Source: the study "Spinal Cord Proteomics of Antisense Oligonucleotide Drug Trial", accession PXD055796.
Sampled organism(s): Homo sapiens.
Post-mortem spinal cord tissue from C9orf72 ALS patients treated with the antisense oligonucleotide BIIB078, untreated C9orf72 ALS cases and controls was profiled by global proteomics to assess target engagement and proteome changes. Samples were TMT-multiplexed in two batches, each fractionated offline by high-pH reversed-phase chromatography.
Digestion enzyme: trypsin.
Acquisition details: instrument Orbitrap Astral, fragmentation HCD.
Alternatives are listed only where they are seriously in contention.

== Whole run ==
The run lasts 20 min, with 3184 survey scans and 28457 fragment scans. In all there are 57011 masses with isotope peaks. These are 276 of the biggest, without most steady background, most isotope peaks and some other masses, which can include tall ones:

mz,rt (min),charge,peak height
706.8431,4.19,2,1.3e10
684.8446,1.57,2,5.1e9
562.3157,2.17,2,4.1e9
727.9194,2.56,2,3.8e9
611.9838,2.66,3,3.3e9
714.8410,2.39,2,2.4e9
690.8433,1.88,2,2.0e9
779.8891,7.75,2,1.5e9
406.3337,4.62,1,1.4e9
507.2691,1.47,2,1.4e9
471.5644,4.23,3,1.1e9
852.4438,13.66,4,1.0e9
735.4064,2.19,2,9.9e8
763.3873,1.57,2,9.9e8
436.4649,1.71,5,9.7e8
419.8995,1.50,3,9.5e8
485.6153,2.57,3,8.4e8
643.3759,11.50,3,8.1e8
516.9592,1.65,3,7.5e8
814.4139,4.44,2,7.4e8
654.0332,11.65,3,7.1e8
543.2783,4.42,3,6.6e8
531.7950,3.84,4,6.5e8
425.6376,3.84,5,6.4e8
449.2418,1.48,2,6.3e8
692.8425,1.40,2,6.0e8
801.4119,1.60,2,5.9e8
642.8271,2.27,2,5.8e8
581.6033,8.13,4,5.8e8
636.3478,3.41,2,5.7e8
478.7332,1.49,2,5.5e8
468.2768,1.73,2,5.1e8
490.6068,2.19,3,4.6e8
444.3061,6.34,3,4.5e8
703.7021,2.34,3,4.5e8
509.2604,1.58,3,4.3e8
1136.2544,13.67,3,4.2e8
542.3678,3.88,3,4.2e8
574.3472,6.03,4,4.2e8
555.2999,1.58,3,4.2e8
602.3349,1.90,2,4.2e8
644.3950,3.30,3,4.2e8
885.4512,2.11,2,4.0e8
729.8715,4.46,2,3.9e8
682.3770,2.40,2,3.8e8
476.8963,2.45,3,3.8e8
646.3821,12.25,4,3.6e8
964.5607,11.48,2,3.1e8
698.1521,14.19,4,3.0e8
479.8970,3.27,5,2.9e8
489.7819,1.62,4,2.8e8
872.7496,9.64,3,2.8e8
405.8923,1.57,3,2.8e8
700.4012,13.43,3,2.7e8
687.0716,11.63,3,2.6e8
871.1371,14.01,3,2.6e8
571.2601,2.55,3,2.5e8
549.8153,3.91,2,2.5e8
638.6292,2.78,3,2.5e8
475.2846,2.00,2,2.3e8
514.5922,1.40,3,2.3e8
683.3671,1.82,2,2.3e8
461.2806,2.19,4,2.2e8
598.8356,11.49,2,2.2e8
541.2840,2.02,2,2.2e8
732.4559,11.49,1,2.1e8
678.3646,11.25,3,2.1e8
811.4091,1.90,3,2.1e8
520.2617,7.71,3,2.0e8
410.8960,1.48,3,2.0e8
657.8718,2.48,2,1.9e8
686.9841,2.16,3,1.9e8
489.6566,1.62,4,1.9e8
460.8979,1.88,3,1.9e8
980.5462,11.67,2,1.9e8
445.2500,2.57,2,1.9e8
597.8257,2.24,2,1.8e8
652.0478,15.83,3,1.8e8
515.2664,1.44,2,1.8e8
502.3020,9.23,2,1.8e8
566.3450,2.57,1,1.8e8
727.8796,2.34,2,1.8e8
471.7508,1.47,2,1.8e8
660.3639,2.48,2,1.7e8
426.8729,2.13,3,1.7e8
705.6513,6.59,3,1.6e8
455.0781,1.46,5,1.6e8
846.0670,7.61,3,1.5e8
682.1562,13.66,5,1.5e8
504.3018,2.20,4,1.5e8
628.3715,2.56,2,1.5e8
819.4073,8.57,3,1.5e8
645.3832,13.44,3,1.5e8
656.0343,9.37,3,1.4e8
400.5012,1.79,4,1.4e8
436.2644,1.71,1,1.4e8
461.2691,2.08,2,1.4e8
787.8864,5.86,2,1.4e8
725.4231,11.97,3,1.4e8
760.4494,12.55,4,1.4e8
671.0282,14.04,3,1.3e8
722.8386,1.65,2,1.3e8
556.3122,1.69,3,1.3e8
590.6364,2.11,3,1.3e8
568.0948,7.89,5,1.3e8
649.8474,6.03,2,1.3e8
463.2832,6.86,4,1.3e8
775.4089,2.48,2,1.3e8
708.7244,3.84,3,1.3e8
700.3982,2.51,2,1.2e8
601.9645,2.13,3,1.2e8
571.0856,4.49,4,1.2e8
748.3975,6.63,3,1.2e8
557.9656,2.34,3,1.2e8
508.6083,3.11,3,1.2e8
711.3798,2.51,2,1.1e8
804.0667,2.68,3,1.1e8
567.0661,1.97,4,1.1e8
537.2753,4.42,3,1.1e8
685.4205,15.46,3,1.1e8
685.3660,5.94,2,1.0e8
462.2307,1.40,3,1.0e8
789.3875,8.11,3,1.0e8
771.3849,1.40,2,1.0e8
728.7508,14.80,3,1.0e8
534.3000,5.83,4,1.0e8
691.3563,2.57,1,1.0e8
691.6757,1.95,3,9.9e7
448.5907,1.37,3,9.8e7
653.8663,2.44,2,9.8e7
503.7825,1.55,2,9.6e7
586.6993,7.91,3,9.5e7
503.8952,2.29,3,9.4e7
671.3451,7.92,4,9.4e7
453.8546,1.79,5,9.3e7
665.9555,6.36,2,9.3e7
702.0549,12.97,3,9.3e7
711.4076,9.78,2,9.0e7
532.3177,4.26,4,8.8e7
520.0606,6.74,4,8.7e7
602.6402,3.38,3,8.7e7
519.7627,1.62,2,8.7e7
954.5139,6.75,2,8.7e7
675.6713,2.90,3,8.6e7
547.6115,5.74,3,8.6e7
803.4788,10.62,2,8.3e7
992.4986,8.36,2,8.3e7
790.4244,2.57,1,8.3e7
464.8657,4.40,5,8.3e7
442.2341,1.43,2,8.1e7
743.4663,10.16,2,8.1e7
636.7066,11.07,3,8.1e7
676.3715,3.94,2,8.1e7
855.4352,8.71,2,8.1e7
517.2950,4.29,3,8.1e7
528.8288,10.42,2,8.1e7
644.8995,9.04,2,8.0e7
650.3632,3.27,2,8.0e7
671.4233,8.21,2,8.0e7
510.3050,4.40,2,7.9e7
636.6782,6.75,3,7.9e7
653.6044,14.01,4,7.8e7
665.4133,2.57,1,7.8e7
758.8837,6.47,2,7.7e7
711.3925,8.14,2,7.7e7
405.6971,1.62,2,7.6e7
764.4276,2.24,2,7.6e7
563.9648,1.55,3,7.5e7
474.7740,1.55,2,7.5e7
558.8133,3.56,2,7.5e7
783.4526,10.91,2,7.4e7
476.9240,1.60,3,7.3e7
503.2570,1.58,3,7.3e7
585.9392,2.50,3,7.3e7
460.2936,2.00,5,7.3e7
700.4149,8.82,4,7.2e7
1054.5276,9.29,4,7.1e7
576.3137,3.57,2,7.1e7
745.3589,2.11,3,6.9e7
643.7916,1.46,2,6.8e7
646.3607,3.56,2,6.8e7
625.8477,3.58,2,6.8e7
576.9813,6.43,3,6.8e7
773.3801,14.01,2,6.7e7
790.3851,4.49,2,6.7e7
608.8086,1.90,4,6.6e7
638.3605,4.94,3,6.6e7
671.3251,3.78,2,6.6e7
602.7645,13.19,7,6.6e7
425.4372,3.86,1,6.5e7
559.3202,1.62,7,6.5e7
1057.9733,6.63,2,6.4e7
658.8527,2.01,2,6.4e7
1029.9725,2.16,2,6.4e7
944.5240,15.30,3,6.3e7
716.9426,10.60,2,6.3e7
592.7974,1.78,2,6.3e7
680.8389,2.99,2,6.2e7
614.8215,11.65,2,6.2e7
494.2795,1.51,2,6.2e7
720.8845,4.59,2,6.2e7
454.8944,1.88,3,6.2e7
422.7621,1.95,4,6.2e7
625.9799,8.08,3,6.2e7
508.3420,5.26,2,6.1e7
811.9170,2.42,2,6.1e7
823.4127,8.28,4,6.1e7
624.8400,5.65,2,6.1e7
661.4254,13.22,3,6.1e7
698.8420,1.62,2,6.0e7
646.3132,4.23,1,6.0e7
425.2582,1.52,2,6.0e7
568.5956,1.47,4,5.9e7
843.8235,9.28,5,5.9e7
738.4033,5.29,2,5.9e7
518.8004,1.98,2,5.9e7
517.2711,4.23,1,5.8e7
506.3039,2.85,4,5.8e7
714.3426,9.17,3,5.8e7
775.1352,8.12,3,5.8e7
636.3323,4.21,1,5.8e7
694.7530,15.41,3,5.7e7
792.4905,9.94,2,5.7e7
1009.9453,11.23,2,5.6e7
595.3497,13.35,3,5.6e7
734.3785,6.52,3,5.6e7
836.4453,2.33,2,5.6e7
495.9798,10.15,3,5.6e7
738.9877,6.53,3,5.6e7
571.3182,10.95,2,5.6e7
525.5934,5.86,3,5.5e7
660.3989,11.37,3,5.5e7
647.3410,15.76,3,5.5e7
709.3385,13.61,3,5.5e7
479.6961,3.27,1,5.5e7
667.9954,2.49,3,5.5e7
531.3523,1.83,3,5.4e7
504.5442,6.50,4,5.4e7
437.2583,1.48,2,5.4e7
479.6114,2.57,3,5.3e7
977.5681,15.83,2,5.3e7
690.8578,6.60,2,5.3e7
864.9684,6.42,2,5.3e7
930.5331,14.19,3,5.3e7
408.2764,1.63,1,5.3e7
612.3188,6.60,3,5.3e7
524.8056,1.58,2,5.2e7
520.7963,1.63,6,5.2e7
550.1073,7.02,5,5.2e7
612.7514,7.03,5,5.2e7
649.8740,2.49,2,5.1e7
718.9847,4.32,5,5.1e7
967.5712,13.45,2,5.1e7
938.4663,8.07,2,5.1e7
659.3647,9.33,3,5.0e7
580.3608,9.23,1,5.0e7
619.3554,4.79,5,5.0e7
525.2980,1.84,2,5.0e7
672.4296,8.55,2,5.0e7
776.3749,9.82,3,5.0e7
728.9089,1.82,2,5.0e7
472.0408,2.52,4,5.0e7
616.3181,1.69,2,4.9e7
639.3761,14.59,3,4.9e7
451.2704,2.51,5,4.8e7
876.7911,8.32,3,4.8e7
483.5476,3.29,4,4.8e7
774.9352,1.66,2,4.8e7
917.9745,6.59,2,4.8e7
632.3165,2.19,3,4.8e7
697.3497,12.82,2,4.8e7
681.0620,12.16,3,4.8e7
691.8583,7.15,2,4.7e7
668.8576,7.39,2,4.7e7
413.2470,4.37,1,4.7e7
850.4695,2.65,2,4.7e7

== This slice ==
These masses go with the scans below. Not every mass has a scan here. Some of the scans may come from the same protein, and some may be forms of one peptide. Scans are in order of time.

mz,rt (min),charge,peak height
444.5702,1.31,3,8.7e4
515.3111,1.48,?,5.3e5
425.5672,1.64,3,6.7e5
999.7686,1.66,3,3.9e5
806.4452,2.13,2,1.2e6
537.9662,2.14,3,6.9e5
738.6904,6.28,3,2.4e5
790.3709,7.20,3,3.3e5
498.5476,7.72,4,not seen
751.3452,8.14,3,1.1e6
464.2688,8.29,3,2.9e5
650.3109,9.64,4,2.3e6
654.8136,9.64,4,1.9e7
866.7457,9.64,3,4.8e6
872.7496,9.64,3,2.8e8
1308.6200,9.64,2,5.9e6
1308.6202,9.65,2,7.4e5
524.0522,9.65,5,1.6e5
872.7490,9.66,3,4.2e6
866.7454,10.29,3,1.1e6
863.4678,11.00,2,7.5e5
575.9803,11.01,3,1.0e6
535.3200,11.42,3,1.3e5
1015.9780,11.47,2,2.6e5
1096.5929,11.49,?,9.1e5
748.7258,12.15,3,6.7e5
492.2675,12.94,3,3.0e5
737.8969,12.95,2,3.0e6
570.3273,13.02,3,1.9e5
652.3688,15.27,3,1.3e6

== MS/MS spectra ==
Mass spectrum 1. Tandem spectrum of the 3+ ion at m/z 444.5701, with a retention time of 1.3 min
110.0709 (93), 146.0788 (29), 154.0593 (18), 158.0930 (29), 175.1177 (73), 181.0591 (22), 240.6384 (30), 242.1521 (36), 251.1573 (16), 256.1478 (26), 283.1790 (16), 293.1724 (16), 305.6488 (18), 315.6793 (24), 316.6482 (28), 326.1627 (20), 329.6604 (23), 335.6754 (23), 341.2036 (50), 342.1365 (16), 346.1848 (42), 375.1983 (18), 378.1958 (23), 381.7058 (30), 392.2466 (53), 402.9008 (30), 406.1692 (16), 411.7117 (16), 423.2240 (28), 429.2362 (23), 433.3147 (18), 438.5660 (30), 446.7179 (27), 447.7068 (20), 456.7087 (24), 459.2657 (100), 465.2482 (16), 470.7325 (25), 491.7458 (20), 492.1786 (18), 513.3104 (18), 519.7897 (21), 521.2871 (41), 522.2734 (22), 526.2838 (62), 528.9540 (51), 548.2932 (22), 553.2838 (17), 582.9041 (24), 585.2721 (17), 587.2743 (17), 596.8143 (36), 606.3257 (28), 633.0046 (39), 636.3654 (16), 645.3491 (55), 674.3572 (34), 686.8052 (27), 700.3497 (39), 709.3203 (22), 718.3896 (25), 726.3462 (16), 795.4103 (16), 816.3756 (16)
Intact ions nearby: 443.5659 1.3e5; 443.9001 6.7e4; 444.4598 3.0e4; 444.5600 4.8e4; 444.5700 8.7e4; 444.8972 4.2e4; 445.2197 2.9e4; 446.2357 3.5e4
Candidate sequences:
1. (tmtpro)-SHESQLGNR (98%)
What each peak is: y1 +R = 175.1177, y3 +GN = 346.1848, y4 +L = 459.2657, y6 +SQ = 674.3572, y8²⁺ +HE = 470.7325, b1 +(tmtpro)-S = 392.2466, b7²⁺ = 522.2734, y1-NH3 = 158.0930, b2-H2O²⁺ = 256.1478, prec-H2O³⁺ = 438.5660, immonium H = 110.0709

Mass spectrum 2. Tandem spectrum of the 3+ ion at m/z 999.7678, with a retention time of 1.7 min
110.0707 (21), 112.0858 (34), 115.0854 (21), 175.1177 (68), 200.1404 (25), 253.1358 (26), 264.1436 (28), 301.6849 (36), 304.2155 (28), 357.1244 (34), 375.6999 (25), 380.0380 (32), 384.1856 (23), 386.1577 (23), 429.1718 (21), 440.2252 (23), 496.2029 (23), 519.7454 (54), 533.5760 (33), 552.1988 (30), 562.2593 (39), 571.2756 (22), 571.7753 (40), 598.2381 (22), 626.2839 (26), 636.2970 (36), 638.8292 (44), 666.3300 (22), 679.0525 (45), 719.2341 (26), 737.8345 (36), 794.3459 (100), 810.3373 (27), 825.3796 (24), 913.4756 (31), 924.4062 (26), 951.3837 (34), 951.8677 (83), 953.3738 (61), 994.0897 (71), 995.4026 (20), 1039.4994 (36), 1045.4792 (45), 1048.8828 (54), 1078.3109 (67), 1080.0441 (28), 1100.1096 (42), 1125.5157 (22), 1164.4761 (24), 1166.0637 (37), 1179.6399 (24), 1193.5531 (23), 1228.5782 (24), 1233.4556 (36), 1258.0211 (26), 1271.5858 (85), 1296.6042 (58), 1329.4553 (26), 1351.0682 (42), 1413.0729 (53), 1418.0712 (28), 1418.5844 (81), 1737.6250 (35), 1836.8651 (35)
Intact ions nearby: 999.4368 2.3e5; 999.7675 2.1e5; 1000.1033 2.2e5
Candidate sequences:
1. (tmtpro)-LC(cam)NGVNDC(cam)GDNSDESPQQNC(cam)RPR isolated at M+1 (55%)
What each peak is: y1 +R = 175.1177, y9²⁺ = 571.7753, y10 +E = 1271.5858, y10²⁺ = 636.2970, y13²⁺ +NSD = 794.3459, y4-NH3 = 571.2756, y8-NH3²⁺ = 519.7454, y9-NH3 = 1125.5157, y16-H2O²⁺ = 951.3837, y16-NH3²⁺ = 951.8677, immonium R-NH3 = 112.0858

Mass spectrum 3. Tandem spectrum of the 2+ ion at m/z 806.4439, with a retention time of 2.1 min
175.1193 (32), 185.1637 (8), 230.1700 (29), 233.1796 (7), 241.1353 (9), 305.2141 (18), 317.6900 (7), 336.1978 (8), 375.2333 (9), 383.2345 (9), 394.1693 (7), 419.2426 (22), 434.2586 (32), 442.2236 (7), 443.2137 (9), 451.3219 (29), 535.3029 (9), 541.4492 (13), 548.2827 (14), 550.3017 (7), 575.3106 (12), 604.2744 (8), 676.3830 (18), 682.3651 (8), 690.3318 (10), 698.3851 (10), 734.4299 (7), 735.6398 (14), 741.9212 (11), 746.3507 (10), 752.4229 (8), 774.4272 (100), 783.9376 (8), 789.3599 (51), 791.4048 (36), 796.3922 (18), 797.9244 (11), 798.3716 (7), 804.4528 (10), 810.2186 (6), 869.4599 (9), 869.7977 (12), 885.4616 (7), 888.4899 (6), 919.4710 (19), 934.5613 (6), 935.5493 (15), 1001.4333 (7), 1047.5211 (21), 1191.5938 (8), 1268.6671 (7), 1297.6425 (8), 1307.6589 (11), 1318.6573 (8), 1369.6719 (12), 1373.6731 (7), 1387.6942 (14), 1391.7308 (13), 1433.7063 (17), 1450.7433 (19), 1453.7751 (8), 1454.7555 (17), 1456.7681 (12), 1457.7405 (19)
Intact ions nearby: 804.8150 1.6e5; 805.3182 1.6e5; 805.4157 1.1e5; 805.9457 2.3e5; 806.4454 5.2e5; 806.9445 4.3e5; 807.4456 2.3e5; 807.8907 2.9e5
Candidate sequences:
1. (tmtpro)-EELDQQNK(tmtpro) (98%)
What each peak is: y1 +K(tmtpro) = 451.3219, b1 +(tmtpro)-E = 434.2586, b3 +EL = 676.3830, b4 +D = 791.4048, b5 +Q = 919.4710, b6 +Q = 1047.5211, y4-NH3 = 804.4528, a2 = 535.3029, prec-NH3²⁺ = 797.9244, intact tag = 305.2141

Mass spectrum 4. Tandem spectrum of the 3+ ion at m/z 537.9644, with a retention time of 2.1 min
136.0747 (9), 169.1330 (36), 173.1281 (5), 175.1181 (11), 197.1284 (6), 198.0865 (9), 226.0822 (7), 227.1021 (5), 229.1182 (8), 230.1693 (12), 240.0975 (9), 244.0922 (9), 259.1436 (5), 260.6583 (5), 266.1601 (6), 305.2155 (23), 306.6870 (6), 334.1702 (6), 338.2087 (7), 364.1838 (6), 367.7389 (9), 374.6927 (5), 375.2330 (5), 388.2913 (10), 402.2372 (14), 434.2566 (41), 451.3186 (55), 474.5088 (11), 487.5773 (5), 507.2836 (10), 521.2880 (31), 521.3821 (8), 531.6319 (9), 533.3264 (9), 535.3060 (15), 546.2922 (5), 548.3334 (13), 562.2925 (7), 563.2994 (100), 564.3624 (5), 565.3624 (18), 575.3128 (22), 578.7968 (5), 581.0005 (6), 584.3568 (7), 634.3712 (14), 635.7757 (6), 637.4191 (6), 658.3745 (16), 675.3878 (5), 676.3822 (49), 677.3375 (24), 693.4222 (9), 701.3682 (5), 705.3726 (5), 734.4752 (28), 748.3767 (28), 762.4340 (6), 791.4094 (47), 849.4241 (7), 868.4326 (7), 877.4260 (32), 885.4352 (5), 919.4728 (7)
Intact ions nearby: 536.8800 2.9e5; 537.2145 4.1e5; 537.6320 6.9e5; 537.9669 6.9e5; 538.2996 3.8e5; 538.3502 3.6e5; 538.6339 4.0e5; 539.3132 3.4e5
Same neutral mass as scan 3, in a different charge state and at about the same time. The peaks in common include that scan's b1, b3, b4, b5 and y1.
Candidate sequences:
1. (tmtpro)-EELDQQNK(tmtpro) (99%)
What each peak is: y1 +K(tmtpro) = 451.3186, y2 +N = 565.3624, y3 +Q = 693.4222, b1 +(tmtpro)-E = 434.2566, b2 +E = 563.2994, b3 +L = 676.3822, b4 +D = 791.4094, b5 +Q = 919.4728, y2-NH3 = 548.3334, b3-H2O = 658.3745, a2 = 535.3060, internal-LD = 229.1182, internal-DQ = 244.0922, intact tag = 305.2155

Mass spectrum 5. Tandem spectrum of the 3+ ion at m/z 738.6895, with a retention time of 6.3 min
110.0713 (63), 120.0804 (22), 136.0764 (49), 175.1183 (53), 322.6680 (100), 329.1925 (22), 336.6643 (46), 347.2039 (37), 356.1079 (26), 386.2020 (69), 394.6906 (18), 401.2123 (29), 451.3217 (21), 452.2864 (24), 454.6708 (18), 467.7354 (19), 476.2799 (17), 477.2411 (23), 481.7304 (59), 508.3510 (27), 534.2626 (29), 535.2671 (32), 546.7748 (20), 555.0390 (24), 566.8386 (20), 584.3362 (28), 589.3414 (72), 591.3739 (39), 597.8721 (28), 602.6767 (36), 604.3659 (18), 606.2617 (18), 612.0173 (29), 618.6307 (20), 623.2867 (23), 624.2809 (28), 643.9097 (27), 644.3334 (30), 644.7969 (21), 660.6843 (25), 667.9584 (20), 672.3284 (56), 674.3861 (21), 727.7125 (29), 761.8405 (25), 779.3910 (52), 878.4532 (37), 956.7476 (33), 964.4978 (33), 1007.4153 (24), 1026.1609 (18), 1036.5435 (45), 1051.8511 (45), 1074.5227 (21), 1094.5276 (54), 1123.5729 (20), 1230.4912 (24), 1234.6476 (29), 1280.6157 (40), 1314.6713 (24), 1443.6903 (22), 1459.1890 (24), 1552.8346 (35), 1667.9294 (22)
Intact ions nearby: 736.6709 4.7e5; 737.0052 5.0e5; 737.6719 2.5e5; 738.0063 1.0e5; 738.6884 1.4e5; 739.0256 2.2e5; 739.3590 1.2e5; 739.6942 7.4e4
Candidate sequences:
1. (tmtpro)-DDHVYWTDVSTDTISR (99%)
What each peak is: y1 +R = 175.1183, y4 +TIS = 476.2799, y7 +STD = 779.3910, y8 +V = 878.4532, y10 +TD = 1094.5276, y11 +W = 1280.6157, y12 +Y = 1443.6903, b2 +(tmtpro)-DD = 535.2671, b3 +H = 672.3284, b3²⁺ = 336.6643, b4²⁺ +V = 386.2020, b5²⁺ +Y = 467.7354, a3 = 644.3334, immonium H = 110.0713, immonium Y = 136.0764

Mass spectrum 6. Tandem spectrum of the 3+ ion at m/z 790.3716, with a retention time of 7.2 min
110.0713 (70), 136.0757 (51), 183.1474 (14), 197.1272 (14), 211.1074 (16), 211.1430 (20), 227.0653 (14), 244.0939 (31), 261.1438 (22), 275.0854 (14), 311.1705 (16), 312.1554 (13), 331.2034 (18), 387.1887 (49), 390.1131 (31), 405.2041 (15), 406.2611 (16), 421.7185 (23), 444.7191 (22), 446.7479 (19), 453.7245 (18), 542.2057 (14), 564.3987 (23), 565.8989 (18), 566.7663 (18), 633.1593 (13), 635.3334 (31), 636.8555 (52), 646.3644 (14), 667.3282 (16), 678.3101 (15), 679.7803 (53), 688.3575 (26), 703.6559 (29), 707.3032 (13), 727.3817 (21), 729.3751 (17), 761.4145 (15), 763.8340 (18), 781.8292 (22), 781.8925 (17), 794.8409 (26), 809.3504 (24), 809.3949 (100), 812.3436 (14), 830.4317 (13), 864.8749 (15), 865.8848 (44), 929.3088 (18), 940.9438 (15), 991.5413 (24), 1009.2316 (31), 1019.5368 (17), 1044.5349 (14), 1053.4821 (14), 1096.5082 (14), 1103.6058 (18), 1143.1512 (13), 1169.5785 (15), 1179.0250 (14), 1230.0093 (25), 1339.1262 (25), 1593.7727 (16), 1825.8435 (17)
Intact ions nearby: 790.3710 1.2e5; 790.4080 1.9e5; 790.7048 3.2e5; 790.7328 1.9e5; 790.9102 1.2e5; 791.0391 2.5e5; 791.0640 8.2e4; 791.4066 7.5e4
Candidate sequences: unidentified

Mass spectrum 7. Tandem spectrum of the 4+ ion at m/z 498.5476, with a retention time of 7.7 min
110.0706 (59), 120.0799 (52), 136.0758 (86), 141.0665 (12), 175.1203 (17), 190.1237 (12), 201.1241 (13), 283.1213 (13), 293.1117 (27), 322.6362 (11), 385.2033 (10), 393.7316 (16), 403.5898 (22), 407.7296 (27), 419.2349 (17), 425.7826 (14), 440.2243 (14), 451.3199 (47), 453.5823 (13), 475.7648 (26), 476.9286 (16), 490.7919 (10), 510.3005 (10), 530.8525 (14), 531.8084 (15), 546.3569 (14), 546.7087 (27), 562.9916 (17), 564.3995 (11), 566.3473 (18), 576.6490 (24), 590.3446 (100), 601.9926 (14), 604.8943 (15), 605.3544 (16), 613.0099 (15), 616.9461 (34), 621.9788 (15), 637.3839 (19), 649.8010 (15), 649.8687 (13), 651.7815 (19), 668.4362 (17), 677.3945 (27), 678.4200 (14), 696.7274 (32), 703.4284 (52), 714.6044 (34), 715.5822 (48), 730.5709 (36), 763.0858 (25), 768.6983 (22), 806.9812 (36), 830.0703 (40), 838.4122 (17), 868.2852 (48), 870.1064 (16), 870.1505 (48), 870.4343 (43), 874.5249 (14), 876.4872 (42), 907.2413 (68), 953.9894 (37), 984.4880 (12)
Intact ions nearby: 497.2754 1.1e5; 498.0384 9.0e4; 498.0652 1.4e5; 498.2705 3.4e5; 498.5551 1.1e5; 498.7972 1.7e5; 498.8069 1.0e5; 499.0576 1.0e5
Candidate sequences:
1. (tmtpro)-LAGMHYLHVTLK(tmtpro) (40%)
What each peak is: y1 +K(tmtpro) = 451.3199, y2 +L = 564.3995, b3 +(tmtpro)-LAG = 546.3569, b4 +M = 677.3945, b5²⁺ +H = 407.7296, immonium H = 110.0706, immonium Y = 136.0758

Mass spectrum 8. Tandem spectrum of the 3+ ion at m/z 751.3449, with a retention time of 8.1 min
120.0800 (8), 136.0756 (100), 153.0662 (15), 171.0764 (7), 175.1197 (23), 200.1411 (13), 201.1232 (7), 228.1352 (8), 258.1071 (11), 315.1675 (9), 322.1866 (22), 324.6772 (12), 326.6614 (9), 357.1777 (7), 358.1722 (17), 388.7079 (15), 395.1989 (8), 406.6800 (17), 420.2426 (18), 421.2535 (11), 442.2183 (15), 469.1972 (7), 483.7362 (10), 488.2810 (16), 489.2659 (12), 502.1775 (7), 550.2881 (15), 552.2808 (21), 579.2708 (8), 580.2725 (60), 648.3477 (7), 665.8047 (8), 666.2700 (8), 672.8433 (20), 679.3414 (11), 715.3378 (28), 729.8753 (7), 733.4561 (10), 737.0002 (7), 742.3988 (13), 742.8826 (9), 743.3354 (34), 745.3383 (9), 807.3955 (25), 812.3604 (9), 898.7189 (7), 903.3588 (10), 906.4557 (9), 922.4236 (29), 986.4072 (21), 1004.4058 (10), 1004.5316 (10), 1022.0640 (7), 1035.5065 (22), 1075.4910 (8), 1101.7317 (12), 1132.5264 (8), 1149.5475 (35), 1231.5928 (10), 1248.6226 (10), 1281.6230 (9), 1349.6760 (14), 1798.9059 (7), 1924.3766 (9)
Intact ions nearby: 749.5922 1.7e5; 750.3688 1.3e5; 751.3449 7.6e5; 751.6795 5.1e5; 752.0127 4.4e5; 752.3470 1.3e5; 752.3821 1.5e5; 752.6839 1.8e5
Candidate sequences:
1. (tmtpro)-DC(cam)YC(cam)TVNLDQEEVFR (99%)
What each peak is: y1 +R = 175.1197, y2 +F = 322.1866, y3 +V = 421.2535, y4 +E = 550.2881, y5 +E = 679.3414, y6 +Q = 807.3955, y7 +D = 922.4236, y8 +L = 1035.5065, y9 +N = 1149.5475, y10 +V = 1248.6226, y11 +T = 1349.6760, b1 +(tmtpro)-D = 420.2426, b2 +C(cam) = 580.2725, b3 +Y = 743.3354, b4 +C(cam) = 903.3588, b5 +T = 1004.4058, y6-H2O²⁺ = 395.1989, y9-NH3 = 1132.5264, y10-NH3 = 1231.5928, b5-H2O = 986.4072, a2 = 552.2808, a3 = 715.3378, prec-H2O³⁺ = 745.3383, internal-TV = 201.1232, internal-NL = 228.1352, internal-QE = 258.1071, internal-TVN = 315.1675, internal-LDQ = 357.1777, internal-DQEE = 502.1775, immonium F = 120.0800, immonium Y = 136.0756

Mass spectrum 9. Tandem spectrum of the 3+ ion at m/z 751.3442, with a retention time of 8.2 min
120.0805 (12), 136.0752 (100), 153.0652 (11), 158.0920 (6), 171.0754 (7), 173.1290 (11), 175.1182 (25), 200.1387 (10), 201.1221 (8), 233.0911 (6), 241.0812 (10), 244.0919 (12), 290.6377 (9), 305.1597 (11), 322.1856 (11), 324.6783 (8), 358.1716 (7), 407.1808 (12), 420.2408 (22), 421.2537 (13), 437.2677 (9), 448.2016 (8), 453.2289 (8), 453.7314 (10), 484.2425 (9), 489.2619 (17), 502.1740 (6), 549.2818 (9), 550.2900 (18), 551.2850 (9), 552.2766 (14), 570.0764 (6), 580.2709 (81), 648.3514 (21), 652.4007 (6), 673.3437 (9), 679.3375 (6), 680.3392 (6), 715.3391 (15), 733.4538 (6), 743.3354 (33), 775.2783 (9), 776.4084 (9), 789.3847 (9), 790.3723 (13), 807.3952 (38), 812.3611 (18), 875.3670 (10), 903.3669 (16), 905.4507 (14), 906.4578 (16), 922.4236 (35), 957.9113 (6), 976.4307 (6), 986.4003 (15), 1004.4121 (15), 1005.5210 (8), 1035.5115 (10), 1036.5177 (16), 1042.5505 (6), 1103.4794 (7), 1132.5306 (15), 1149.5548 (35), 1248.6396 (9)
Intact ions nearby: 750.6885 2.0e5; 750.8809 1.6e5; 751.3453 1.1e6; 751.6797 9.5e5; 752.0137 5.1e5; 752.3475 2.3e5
The same precursor as scan 8 and at about the same time. The peaks in common include scan 8's y3, y4, y5, y6, y7, y8, y9 and y10.
Candidate sequences:
1. (tmtpro)-DC(cam)YC(cam)TVNLDQEEVFR (99%)
What each peak is: y1 +R = 175.1182, y2 +F = 322.1856, y3 +V = 421.2537, y4 +E = 550.2900, y5 +E = 679.3375, y6 +Q = 807.3952, y7 +D = 922.4236, y8 +L = 1035.5115, y9 +N = 1149.5548, y10 +V = 1248.6396, b1 +(tmtpro)-D = 420.2408, b2 +C(cam) = 580.2709, b3 +Y = 743.3354, b4 +C(cam) = 903.3669, b5 +T = 1004.4121, b6 +V = 1103.4794, y1-NH3 = 158.0920, y2-NH3 = 305.1597, y6-H2O = 789.3847, y6-NH3 = 790.3723, y9-NH3 = 1132.5306, b5-H2O = 986.4003, a2 = 552.2766, a3 = 715.3391, a4 = 875.3670, internal-TV-CO = 173.1290, internal-TV = 201.1221, internal-DQ = 244.0919, internal-DQEE = 502.1740, immonium F = 120.0805, immonium Y = 136.0752

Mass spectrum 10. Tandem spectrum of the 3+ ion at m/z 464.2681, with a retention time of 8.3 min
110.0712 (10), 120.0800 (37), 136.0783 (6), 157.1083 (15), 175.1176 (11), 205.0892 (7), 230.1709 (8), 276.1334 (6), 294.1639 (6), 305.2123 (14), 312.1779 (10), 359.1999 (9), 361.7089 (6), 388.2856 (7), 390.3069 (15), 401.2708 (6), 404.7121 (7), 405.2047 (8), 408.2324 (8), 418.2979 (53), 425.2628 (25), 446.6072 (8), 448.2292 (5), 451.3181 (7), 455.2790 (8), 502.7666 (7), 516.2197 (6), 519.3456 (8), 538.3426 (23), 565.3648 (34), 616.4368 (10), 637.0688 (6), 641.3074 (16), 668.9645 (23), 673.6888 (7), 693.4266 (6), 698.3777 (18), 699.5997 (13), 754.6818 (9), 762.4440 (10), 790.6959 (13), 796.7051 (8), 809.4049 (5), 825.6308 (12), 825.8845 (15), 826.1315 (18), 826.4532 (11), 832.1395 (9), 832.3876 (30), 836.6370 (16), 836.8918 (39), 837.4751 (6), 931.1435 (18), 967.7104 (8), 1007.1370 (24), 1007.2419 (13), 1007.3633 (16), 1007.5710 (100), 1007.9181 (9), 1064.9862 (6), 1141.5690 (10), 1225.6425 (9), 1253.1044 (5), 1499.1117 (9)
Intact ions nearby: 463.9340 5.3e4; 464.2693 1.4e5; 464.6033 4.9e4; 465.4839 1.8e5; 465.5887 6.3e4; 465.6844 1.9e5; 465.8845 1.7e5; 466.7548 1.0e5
Candidate sequences:
1. (tmtpro)-LFQC(cam)LLHR (98%)
What each peak is: y1 +R = 175.1176, y2 +H = 312.1779, y3 +L = 425.2628, y4 +L = 538.3426, y5 +C(cam) = 698.3777, b1 +(tmtpro)-L = 418.2979, b2 +F = 565.3648, b3 +Q = 693.4266, y1-H2O = 157.1083, y3-NH3 = 408.2324, y6-NH3 = 809.4049, y6-NH3²⁺ = 405.2047, a1 = 390.3069, immonium H = 110.0712, immonium F = 120.0800, intact tag = 305.2123

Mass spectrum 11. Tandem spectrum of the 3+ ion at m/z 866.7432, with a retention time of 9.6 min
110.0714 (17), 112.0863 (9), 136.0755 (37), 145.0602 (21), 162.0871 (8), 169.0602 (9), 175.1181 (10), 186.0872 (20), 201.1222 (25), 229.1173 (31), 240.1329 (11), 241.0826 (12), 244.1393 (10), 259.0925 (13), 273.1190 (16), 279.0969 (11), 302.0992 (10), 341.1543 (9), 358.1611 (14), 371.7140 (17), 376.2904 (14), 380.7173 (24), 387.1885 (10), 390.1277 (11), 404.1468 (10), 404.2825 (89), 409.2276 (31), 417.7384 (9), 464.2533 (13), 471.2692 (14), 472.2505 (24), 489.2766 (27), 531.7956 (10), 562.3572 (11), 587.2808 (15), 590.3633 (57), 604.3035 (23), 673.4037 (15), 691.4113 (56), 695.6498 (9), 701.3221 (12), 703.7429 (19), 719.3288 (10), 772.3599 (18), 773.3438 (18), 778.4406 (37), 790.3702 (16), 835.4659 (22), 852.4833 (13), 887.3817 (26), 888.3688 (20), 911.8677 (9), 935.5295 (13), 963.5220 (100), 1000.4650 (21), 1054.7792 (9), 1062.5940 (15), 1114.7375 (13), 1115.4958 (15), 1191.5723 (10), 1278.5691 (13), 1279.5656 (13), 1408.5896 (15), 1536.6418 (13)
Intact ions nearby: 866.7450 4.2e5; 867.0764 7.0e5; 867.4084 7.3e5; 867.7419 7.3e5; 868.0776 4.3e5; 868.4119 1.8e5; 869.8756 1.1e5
Candidate sequences: unidentified

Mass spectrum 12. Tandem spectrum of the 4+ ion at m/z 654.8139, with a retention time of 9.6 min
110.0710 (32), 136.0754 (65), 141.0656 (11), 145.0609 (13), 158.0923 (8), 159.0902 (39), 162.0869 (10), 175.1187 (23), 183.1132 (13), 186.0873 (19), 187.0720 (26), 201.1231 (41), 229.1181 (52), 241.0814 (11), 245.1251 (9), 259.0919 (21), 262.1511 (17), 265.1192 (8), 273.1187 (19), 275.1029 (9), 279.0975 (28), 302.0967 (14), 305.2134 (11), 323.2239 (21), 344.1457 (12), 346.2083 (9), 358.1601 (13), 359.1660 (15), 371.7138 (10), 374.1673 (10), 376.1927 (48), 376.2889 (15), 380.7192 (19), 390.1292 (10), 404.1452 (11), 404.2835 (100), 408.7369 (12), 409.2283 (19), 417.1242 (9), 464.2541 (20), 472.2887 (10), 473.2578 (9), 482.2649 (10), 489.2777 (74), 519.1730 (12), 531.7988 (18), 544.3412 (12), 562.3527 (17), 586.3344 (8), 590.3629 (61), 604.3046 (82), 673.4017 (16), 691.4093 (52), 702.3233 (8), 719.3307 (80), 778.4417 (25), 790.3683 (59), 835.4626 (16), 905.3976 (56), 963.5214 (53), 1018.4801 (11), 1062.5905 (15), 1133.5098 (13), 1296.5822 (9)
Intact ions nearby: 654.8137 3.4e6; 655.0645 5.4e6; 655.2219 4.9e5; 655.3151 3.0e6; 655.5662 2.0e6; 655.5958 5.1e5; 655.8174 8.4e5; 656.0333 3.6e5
Candidate sequences:
1. (tmtpro)-VWTSGQVEEYDLDADDINSR (99%)
What each peak is: y1 +R = 175.1187, y2 +S = 262.1511, y3 +N = 376.1927, y4 +I = 489.2777, y5 +D = 604.3046, y6 +D = 719.3307, y7 +A = 790.3683, y8 +D = 905.3976, y9 +L = 1018.4801, y10 +D = 1133.5098, b1 +(tmtpro)-V = 404.2835, b2 +W = 590.3629, b3 +T = 691.4093, b4 +S = 778.4417, b5 +G = 835.4626, b6 +Q = 963.5214, b7 +V = 1062.5905, y1-NH3 = 158.0923, y2-NH3 = 245.1251, y3-NH3 = 359.1660, b3-H2O = 673.4017, a1 = 376.2889, internal-SG = 145.0609, internal-GQ = 186.0873, internal-DA = 187.0720, internal-VE-CO = 201.1231, internal-VE = 229.1181, internal-EE-H2O = 241.0814, internal-EE = 259.0919, internal-SGQ = 273.1187, internal-YD = 279.0975, internal-DAD = 302.0967, internal-DLD = 344.1457, internal-VEE = 358.1601, internal-TSGQ = 374.1673, internal-DADD = 417.1242, immonium Y = 136.0754, immonium W = 159.0902, intact tag = 305.2134

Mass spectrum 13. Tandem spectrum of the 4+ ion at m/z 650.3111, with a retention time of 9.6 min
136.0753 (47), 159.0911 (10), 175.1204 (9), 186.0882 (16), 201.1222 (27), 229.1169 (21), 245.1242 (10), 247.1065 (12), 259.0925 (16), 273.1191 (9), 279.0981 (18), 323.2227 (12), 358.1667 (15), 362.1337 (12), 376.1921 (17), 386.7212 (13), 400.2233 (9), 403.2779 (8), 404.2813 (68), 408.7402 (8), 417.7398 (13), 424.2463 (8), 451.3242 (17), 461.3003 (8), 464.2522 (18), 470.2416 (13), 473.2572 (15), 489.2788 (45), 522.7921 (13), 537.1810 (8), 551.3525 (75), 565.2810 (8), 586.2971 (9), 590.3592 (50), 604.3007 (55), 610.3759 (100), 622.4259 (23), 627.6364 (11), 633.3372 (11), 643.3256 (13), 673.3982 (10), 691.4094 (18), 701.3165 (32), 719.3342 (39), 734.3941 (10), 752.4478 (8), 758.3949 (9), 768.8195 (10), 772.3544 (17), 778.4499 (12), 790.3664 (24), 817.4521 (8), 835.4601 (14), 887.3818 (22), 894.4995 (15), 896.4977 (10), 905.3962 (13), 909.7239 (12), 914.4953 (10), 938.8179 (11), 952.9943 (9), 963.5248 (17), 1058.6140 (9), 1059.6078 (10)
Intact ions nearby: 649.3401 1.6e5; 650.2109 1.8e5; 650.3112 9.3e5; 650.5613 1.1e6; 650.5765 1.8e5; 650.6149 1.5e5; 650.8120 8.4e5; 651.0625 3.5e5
Candidate sequences:
1. (tmtpro)-VWTSGQVEEYD(-h2o)LDADDINSR (25%)
2. (tmtpro)-VWTSGQVE(-h2o)EYDLDADDINSR (15%)
3. (tmtpro)-VWTSGQVEE(-h2o)YDLDADDINSR (15%)
4. (tmtpro)-VWTSGQVEEYDLD(-h2o)ADDINSR (15%)
Positional isomers that this scan does not fully resolve.
What each peak is under the best match: y1 +R = 175.1204, y3 +NS = 376.1921, y4 +I = 489.2788, y5 +D = 604.3007, y6 +D = 719.3342, y7 +A = 790.3664, y8 +D = 905.3962, y13²⁺ = 768.8195, b1 +(tmtpro)-V = 404.2813, b2 +W = 590.3592, b3 +T = 691.4094, b4 +S = 778.4499, b5 +G = 835.4601, b6 +Q = 963.5248, y2-NH3 = 245.1242, y5-H2O = 586.2971, y6-H2O = 701.3165, y7-H2O = 772.3544, y8-H2O = 887.3818, b3-H2O = 673.3982, b5-H2O = 817.4521, internal-GQ = 186.0882, internal-VE-CO = 201.1222, internal-VE = 229.1169, internal-EE = 259.0925, internal-SGQ = 273.1191, immonium Y = 136.0753, immonium W = 159.0911

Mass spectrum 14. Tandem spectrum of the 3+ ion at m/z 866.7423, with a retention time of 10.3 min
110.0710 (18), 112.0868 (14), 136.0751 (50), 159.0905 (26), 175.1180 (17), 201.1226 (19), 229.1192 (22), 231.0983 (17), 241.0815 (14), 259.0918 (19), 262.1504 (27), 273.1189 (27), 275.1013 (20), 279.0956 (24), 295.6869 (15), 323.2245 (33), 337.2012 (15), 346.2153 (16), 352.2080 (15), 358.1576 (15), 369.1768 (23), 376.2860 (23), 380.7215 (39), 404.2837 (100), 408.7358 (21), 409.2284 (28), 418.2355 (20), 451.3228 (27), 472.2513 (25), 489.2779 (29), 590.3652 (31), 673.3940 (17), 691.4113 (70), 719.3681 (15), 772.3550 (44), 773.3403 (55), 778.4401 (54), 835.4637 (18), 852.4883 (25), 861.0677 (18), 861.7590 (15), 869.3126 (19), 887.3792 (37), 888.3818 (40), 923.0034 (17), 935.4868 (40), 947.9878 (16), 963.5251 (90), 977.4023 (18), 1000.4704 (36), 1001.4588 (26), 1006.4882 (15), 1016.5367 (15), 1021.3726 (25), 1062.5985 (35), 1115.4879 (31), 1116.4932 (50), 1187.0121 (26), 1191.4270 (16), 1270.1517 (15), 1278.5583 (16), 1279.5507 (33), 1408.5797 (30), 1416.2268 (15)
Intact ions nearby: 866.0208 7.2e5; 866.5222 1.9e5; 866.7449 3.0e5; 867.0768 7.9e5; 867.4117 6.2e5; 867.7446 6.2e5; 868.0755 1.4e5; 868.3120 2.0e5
Candidate sequences:
1. (tmtpro)-VWTSGQVEEYDLDAD(-h2o)DINSR (45%)
2. (tmtpro)-VWTSGQVEEYDLDADD(-h2o)INSR (45%)
Positional isomers that this scan does not fully resolve.
What each peak is under the best match: y1 +R = 175.1180, y2 +S = 262.1504, y4 +IN = 489.2779, y7 +AD(-h2o)D = 772.3550, y8 +D = 887.3792, y9 +L = 1000.4704, y10 +D = 1115.4879, y11 +Y = 1278.5583, b1 +(tmtpro)-V = 404.2837, b2 +W = 590.3652, b3 +T = 691.4113, b4 +S = 778.4401, b5 +G = 835.4637, b6 +Q = 963.5251, b7 +V = 1062.5985, y4-NH3 = 472.2513, b3-H2O = 673.3940, a1 = 376.2860, prec-NH3³⁺ = 861.0677, internal-VE-CO = 201.1226, internal-VE = 229.1192, internal-EE-CO = 231.0983, internal-EE-H2O = 241.0815, internal-EE = 259.0918, internal-SGQ = 273.1189, internal-YD = 279.0956, immonium R-NH3 = 112.0868, immonium Y = 136.0751, immonium W = 159.0905, y8 iso1 = 888.3818

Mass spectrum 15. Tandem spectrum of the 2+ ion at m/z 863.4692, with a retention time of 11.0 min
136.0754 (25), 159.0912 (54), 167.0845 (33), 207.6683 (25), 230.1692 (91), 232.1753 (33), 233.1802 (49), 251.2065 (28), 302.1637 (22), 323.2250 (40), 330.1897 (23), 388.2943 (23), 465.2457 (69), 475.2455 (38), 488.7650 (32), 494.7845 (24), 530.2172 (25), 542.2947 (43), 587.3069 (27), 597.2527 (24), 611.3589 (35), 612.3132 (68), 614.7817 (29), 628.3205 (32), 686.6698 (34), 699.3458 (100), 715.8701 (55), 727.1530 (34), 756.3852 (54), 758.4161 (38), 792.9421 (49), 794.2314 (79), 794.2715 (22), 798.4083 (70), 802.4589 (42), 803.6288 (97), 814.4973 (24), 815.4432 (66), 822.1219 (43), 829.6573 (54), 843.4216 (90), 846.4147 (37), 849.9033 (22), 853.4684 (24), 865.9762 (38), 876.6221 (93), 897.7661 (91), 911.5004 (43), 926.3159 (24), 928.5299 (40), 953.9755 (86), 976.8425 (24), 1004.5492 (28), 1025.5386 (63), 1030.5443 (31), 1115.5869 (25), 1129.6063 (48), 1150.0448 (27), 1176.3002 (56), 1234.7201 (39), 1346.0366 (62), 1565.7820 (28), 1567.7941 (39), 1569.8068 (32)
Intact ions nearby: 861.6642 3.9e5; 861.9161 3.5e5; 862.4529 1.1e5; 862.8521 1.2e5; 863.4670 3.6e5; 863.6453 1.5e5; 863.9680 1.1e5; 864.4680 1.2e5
Candidate sequences:
1. (tmtpro)-C(cam)FSVLGFC(cam)K(tmtpro) (99%)
What each peak is: y2 +C(cam)K(tmtpro) = 611.3589, y3 +F = 758.4161, y4 +G = 815.4432, y5 +L = 928.5299, b1 +(tmtpro)-C(cam) = 465.2457, b2 +F = 612.3132, b3 +S = 699.3458, b4 +V = 798.4083, b5 +L = 911.5004, b7 +GF = 1115.5869

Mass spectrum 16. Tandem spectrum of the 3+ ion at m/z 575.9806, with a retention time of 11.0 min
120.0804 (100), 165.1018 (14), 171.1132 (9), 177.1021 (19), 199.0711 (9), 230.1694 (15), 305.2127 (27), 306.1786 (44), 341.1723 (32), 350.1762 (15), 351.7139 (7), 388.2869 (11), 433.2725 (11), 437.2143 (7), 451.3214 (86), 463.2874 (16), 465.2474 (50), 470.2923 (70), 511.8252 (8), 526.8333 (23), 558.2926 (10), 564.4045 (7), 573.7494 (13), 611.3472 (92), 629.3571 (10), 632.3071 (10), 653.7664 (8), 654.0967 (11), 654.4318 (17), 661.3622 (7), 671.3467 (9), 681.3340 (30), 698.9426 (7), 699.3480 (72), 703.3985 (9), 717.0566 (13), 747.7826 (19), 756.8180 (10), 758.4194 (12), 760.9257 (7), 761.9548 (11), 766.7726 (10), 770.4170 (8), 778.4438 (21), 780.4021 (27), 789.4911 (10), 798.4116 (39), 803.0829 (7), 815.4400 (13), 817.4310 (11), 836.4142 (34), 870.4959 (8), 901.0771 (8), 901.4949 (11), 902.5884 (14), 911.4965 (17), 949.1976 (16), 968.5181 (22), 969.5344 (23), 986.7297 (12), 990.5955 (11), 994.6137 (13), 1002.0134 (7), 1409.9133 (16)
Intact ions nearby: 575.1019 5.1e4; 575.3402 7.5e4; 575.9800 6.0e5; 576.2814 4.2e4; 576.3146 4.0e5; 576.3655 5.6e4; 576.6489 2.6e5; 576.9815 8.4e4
Same neutral mass as scan 15, in a different charge state and at about the same time. Recurring here: scan 15's b1, b3, b4, b5, y2, y3 and y4.
Candidate sequences:
1. (tmtpro)-C(cam)FSVLGFC(cam)K(tmtpro) (99%)
What each peak is: y1 +K(tmtpro) = 451.3214, y2 +C(cam) = 611.3472, y2²⁺ = 306.1786, y3 +F = 758.4194, y4 +G = 815.4400, b1 +(tmtpro)-C(cam) = 465.2474, b3 +FS = 699.3480, b4 +V = 798.4116, b5 +L = 911.4965, b6 +G = 968.5181, b3-H2O = 681.3340, b4-H2O = 780.4021, a3 = 671.3467, a4 = 770.4170, internal-LG = 171.1132, immonium F = 120.0804, intact tag = 305.2127

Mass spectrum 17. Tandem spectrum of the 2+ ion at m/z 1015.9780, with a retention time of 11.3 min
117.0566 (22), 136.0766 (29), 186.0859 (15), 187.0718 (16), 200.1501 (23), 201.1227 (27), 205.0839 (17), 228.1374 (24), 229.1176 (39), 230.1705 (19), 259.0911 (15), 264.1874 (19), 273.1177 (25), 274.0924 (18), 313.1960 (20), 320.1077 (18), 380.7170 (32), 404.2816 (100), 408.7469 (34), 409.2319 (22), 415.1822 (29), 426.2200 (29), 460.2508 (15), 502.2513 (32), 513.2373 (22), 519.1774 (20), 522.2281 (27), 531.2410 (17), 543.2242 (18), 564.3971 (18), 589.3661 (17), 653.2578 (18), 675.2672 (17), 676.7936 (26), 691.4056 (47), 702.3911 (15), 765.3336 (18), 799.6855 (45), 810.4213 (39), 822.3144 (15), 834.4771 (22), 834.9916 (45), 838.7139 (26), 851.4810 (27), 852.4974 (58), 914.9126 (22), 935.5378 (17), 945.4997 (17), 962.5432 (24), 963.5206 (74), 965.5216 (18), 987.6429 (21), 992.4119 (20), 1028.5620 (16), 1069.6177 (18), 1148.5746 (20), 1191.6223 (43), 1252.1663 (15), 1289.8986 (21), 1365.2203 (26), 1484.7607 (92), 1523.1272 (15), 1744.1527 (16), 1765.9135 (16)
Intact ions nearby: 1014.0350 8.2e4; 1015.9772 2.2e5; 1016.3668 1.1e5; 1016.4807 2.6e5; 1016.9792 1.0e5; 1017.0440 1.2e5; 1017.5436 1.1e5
Against scan 12, the neutral mass is about 585.29 Da lighter. The peaks in common include scan 12's b1, b3 and b6. Moved by the same mass: scan 12's y7 to 205.0839 (y2 here), y8 to 320.1077 (y3 here).
Candidate sequences:
1. (tmtpro)-VWTSGQVEEYDLDAD (70%)
What each peak is: y2 +AD = 205.0839, y3 +D = 320.1077, b1 +(tmtpro)-V = 404.2816, b3 +WT = 691.4056, b6 +SGQ = 963.5206, b8 +VE = 1191.6223, y2-H2O = 187.0718, y4-H2O = 415.1822, y7-H2O = 822.3144, b6-H2O = 945.4997, internal-SGQ = 273.1177, immonium Y = 136.0766

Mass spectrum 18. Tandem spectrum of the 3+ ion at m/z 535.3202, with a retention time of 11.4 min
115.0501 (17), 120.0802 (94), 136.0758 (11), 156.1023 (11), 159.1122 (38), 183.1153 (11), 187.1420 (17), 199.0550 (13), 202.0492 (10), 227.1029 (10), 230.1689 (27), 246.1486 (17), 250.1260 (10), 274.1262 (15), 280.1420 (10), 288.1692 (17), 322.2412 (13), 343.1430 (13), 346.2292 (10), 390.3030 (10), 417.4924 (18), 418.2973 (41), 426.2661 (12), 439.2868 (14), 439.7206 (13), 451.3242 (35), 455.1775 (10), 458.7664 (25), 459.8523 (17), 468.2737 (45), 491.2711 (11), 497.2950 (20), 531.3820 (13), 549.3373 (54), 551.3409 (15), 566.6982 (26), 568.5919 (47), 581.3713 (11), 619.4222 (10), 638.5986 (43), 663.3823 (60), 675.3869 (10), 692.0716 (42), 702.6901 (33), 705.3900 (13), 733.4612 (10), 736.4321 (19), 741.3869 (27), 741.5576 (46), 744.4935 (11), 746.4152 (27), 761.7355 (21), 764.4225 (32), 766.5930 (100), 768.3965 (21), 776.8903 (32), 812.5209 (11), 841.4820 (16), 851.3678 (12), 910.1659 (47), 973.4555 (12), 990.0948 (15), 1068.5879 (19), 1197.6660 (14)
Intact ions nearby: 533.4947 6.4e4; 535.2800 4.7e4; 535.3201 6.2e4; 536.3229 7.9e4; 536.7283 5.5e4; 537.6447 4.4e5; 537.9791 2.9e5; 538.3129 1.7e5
Candidate sequences: unknown

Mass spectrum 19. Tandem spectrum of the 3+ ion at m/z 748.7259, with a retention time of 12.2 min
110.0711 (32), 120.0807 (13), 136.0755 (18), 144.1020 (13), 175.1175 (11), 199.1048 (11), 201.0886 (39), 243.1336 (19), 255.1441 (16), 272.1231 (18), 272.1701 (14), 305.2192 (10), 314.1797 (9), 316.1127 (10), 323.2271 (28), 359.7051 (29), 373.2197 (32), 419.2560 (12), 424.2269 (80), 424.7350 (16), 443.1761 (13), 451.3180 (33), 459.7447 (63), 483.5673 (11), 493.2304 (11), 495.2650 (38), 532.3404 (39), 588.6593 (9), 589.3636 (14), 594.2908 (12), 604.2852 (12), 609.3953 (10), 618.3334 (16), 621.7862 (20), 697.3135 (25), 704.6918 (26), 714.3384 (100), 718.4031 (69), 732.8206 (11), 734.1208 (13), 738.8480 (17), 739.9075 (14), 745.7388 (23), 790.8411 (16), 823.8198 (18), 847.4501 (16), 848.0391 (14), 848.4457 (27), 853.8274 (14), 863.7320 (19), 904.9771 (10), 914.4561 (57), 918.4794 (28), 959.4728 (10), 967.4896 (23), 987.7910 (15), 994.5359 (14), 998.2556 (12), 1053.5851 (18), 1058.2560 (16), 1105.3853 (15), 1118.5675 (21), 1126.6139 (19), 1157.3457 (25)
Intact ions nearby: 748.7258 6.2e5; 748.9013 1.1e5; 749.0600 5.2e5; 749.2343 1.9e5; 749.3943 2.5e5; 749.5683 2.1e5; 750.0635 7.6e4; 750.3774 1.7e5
Candidate sequences:
1. (tmtpro)-GGLGEEAAEVLSIPEDTPR (99%)
What each peak is: y1 +R = 175.1175, y2 +P = 272.1701, y3 +T = 373.2197, y6 +PED = 714.3384, y8 +SI = 914.4561, y10 +VL = 1126.6139, b2 +(tmtpro)-GG = 419.2560, b3 +L = 532.3404, b4 +G = 589.3636, b5 +E = 718.4031, b6 +E = 847.4501, b7 +A = 918.4794, b9 +AE = 1118.5675, y2-NH3 = 255.1441, y6-NH3 = 697.3135, internal-EAA = 272.1231, internal-GEE = 316.1127, internal-PEDT = 443.1761

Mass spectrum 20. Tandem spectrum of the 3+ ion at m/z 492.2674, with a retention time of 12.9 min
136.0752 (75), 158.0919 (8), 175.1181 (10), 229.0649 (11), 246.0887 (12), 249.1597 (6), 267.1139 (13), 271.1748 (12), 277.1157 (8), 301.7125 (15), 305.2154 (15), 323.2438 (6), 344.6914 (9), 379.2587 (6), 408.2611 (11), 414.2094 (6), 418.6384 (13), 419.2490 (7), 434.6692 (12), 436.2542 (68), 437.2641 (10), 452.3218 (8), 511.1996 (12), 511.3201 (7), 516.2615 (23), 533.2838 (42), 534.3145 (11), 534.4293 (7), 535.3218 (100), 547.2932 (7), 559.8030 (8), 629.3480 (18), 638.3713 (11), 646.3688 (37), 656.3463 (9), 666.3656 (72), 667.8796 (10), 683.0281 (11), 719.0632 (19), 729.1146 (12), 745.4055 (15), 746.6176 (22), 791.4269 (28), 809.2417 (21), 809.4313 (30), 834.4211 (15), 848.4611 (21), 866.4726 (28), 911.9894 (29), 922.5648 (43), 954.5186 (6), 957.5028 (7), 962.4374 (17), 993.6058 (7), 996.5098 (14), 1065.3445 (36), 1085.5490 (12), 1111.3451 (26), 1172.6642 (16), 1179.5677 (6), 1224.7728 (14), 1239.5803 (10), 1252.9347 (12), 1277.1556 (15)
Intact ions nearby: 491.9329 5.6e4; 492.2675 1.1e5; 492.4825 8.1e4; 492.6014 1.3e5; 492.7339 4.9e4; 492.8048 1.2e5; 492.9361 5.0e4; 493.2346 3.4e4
Candidate sequences:
1. (tmtpro)-MVMYLNMLR (99%)
What each peak is: y1 +R = 175.1181, y4 +NML = 533.2838, y5 +L = 646.3688, y6 +Y = 809.4313, b1 +(tmtpro)-M = 436.2542, b2 +V = 535.3218, b3 +M = 666.3656, y1-NH3 = 158.0919, y2-NH3 = 271.1748, y4-NH3 = 516.2615, y5-NH3 = 629.3480, a1 = 408.2611, a3 = 638.3713, internal-NM = 246.0887, immonium Y = 136.0752, intact tag = 305.2154

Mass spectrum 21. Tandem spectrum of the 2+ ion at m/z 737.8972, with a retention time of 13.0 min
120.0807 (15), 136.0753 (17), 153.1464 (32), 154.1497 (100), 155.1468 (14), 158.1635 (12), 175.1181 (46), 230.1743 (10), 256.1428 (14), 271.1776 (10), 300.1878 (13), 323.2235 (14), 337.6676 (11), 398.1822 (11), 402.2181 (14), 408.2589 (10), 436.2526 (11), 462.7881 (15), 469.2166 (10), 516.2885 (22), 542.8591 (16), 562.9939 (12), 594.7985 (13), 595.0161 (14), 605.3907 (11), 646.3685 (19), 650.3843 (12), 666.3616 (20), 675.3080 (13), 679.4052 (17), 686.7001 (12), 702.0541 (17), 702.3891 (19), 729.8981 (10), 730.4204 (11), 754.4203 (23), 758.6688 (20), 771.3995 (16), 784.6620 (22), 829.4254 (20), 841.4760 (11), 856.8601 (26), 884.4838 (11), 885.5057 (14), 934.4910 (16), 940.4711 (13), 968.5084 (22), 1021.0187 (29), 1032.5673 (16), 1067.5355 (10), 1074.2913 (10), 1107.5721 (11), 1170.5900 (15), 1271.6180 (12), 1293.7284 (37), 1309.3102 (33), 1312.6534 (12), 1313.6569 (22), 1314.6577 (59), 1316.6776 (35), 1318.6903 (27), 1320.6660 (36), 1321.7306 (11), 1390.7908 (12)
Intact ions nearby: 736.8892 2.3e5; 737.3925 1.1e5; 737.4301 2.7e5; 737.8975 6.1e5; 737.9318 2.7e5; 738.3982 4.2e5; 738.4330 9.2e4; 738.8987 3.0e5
Same neutral mass as scan 20, in a different charge state and at about the same time. The peaks in common include that scan's b1, b3, y1 and y5.
Candidate sequences:
1. (tmtpro)-MVMYLNMLR (95%)
What each peak is: y1 +R = 175.1181, y5 = 646.3685, y7 +MY = 940.4711, b1 +(tmtpro)-M = 436.2526, b3 +VM = 666.3616, b4 +Y = 829.4254, y2-NH3 = 271.1776, y3-NH3 = 402.2181, a1 = 408.2589, immonium Y = 136.0753

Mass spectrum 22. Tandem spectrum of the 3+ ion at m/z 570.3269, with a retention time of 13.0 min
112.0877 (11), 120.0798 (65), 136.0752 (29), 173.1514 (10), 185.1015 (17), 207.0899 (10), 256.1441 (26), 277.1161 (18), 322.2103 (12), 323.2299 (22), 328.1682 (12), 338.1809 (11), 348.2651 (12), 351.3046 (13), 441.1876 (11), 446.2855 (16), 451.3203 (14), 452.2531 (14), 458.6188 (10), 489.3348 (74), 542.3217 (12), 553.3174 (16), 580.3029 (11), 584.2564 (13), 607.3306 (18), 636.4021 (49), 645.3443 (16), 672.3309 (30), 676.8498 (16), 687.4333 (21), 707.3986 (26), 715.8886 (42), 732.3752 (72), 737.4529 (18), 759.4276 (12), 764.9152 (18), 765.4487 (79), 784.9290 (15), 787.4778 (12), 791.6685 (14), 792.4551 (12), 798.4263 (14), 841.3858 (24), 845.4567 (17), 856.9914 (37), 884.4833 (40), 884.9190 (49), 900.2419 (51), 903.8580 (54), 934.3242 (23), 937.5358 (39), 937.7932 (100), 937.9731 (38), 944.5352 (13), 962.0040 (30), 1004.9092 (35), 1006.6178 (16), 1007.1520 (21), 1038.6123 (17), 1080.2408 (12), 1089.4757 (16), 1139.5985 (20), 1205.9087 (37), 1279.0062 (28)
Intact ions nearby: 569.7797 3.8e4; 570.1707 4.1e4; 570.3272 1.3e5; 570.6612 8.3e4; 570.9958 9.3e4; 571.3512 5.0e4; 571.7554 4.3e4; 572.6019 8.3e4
Candidate sequences:
1. (tmtpro)-ALFEVISHSFVR (99%)
What each peak is: y5 = 645.3443, y6 +S = 732.3752, y7 +I = 845.4567, y8 +V = 944.5352, b2 +(tmtpro)-AL = 489.3348, b3 +F = 636.4021, b4 +E = 765.4487, a4 = 737.4529, internal-ISH = 338.1809, immonium R-NH3 = 112.0877, immonium F = 120.0798

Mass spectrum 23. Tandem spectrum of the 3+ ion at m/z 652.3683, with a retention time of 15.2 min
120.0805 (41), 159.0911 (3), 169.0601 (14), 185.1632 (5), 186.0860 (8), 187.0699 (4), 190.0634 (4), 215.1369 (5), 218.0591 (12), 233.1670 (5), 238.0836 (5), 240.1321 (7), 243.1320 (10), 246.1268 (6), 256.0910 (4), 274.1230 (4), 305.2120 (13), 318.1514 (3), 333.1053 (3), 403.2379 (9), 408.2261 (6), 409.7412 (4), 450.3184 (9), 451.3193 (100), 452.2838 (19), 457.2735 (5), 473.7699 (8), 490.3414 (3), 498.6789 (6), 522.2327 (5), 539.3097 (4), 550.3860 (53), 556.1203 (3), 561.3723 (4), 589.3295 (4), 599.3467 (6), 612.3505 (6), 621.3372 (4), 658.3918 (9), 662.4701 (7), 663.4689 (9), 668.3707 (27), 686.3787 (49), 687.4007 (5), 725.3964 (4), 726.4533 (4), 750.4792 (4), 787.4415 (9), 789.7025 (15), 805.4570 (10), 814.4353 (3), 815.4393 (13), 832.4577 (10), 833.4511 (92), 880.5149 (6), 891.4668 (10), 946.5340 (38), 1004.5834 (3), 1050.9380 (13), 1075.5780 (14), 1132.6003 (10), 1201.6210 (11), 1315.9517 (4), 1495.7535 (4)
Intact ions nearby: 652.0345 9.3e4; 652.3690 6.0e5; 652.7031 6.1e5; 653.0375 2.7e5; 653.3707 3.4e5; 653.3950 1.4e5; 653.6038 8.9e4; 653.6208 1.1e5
Candidate sequences:
1. (tmtpro)-FFSFIEGC(cam)LVK(tmtpro) (99%)
What each peak is: y1 +K(tmtpro) = 451.3193, y2 +V = 550.3860, y3 +L = 663.4689, y5 +GC(cam) = 880.5149, b1 +(tmtpro)-F = 452.2838, b2 +F = 599.3467, b3 +S = 686.3787, b4 +F = 833.4511, b5 +I = 946.5340, b6 +E = 1075.5780, b7 +G = 1132.6003, b3-H2O = 668.3707, b4-H2O = 815.4393, a3 = 658.3918, a4 = 805.4570, internal-EG-H2O = 169.0601, internal-EG = 187.0699, internal-GC(cam)-CO = 190.0634, internal-IE-CO = 215.1369, internal-GC(cam) = 218.0591, internal-IE = 243.1320, internal-C(cam)L-CO = 246.1268, internal-C(cam)L = 274.1230, immonium F = 120.0805, intact tag = 305.2120

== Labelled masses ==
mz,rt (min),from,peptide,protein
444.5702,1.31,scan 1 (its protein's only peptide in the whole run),(tmtpro)-SHESQLGNR,KSR1 (rests on one peptide)
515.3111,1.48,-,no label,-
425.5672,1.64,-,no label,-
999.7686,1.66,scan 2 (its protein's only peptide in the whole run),(tmtpro)-LC(cam)NGVNDC(cam)GDNSDESPQQNC(cam)RPR isolated at M+1 (uncertain),"LRP4, if the peptide is right (rests on one peptide)"
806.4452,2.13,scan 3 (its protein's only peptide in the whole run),(tmtpro)-EELDQQNK(tmtpro),GOLGA4 (rests on one peptide)
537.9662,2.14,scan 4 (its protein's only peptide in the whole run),(tmtpro)-EELDQQNK(tmtpro),GOLGA4 (rests on one peptide)
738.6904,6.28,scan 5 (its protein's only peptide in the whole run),(tmtpro)-DDHVYWTDVSTDTISR,LRP4 (rests on one peptide)
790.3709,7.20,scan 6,no label,-
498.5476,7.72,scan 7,(tmtpro)-LAGMHYLHVTLK(tmtpro) (only a guess),"RASA3, if the peptide is right"
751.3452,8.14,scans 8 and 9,(tmtpro)-DC(cam)YC(cam)TVNLDQEEVFR,RASA3
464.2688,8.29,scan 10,(tmtpro)-LFQC(cam)LLHR,XRCC5
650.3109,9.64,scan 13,(tmtpro)-VWTSGQVEEYD(-h2o)LDADDINSR (only a guess),"AQP1, if the peptide is right"
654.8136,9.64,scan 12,(tmtpro)-VWTSGQVEEYDLDADDINSR,AQP1
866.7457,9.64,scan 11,no label,-
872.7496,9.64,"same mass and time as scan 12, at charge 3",(tmtpro)-VWTSGQVEEYDLDADDINSR,AQP1
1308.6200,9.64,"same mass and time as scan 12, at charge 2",(tmtpro)-VWTSGQVEEYDLDADDINSR,AQP1
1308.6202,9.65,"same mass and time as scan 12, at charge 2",(tmtpro)-VWTSGQVEEYDLDADDINSR,AQP1
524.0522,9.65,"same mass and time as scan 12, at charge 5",(tmtpro)-VWTSGQVEEYDLDADDINSR,AQP1
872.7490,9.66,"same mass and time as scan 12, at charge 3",(tmtpro)-VWTSGQVEEYDLDADDINSR,AQP1
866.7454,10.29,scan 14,(tmtpro)-VWTSGQVEEYDLDAD(-h2o)DINSR (site uncertain),AQP1
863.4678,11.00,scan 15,(tmtpro)-C(cam)FSVLGFC(cam)K(tmtpro),XRCC5
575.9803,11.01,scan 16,(tmtpro)-C(cam)FSVLGFC(cam)K(tmtpro),XRCC5
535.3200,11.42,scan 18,no label,-
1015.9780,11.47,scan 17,(tmtpro)-VWTSGQVEEYDLDAD (uncertain),"AQP1, if the peptide is right"
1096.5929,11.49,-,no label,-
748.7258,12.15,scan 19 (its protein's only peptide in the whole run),(tmtpro)-GGLGEEAAEVLSIPEDTPR,PTPRS (rests on one peptide)
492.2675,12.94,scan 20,(tmtpro)-MVMYLNMLR,SNX27
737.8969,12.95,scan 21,(tmtpro)-MVMYLNMLR,SNX27
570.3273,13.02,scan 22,(tmtpro)-ALFEVISHSFVR,SNX27
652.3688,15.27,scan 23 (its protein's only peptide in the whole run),(tmtpro)-FFSFIEGC(cam)LVK(tmtpro),MAP4K4 (rests on one peptide)

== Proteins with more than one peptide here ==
- Scans 10, 15 and 16: 2 peptides of X-ray repair cross-complementing protein 5 (XRCC5, P13010). These scans cover residues 339-347 and 490-497 of its 732 residues.
- Scans 20, 21 and 22: 2 peptides of Sorting nexin-27 (SNX27, Q96L92). These scans cover residues 319-330 and 411-419 of its 541 residues.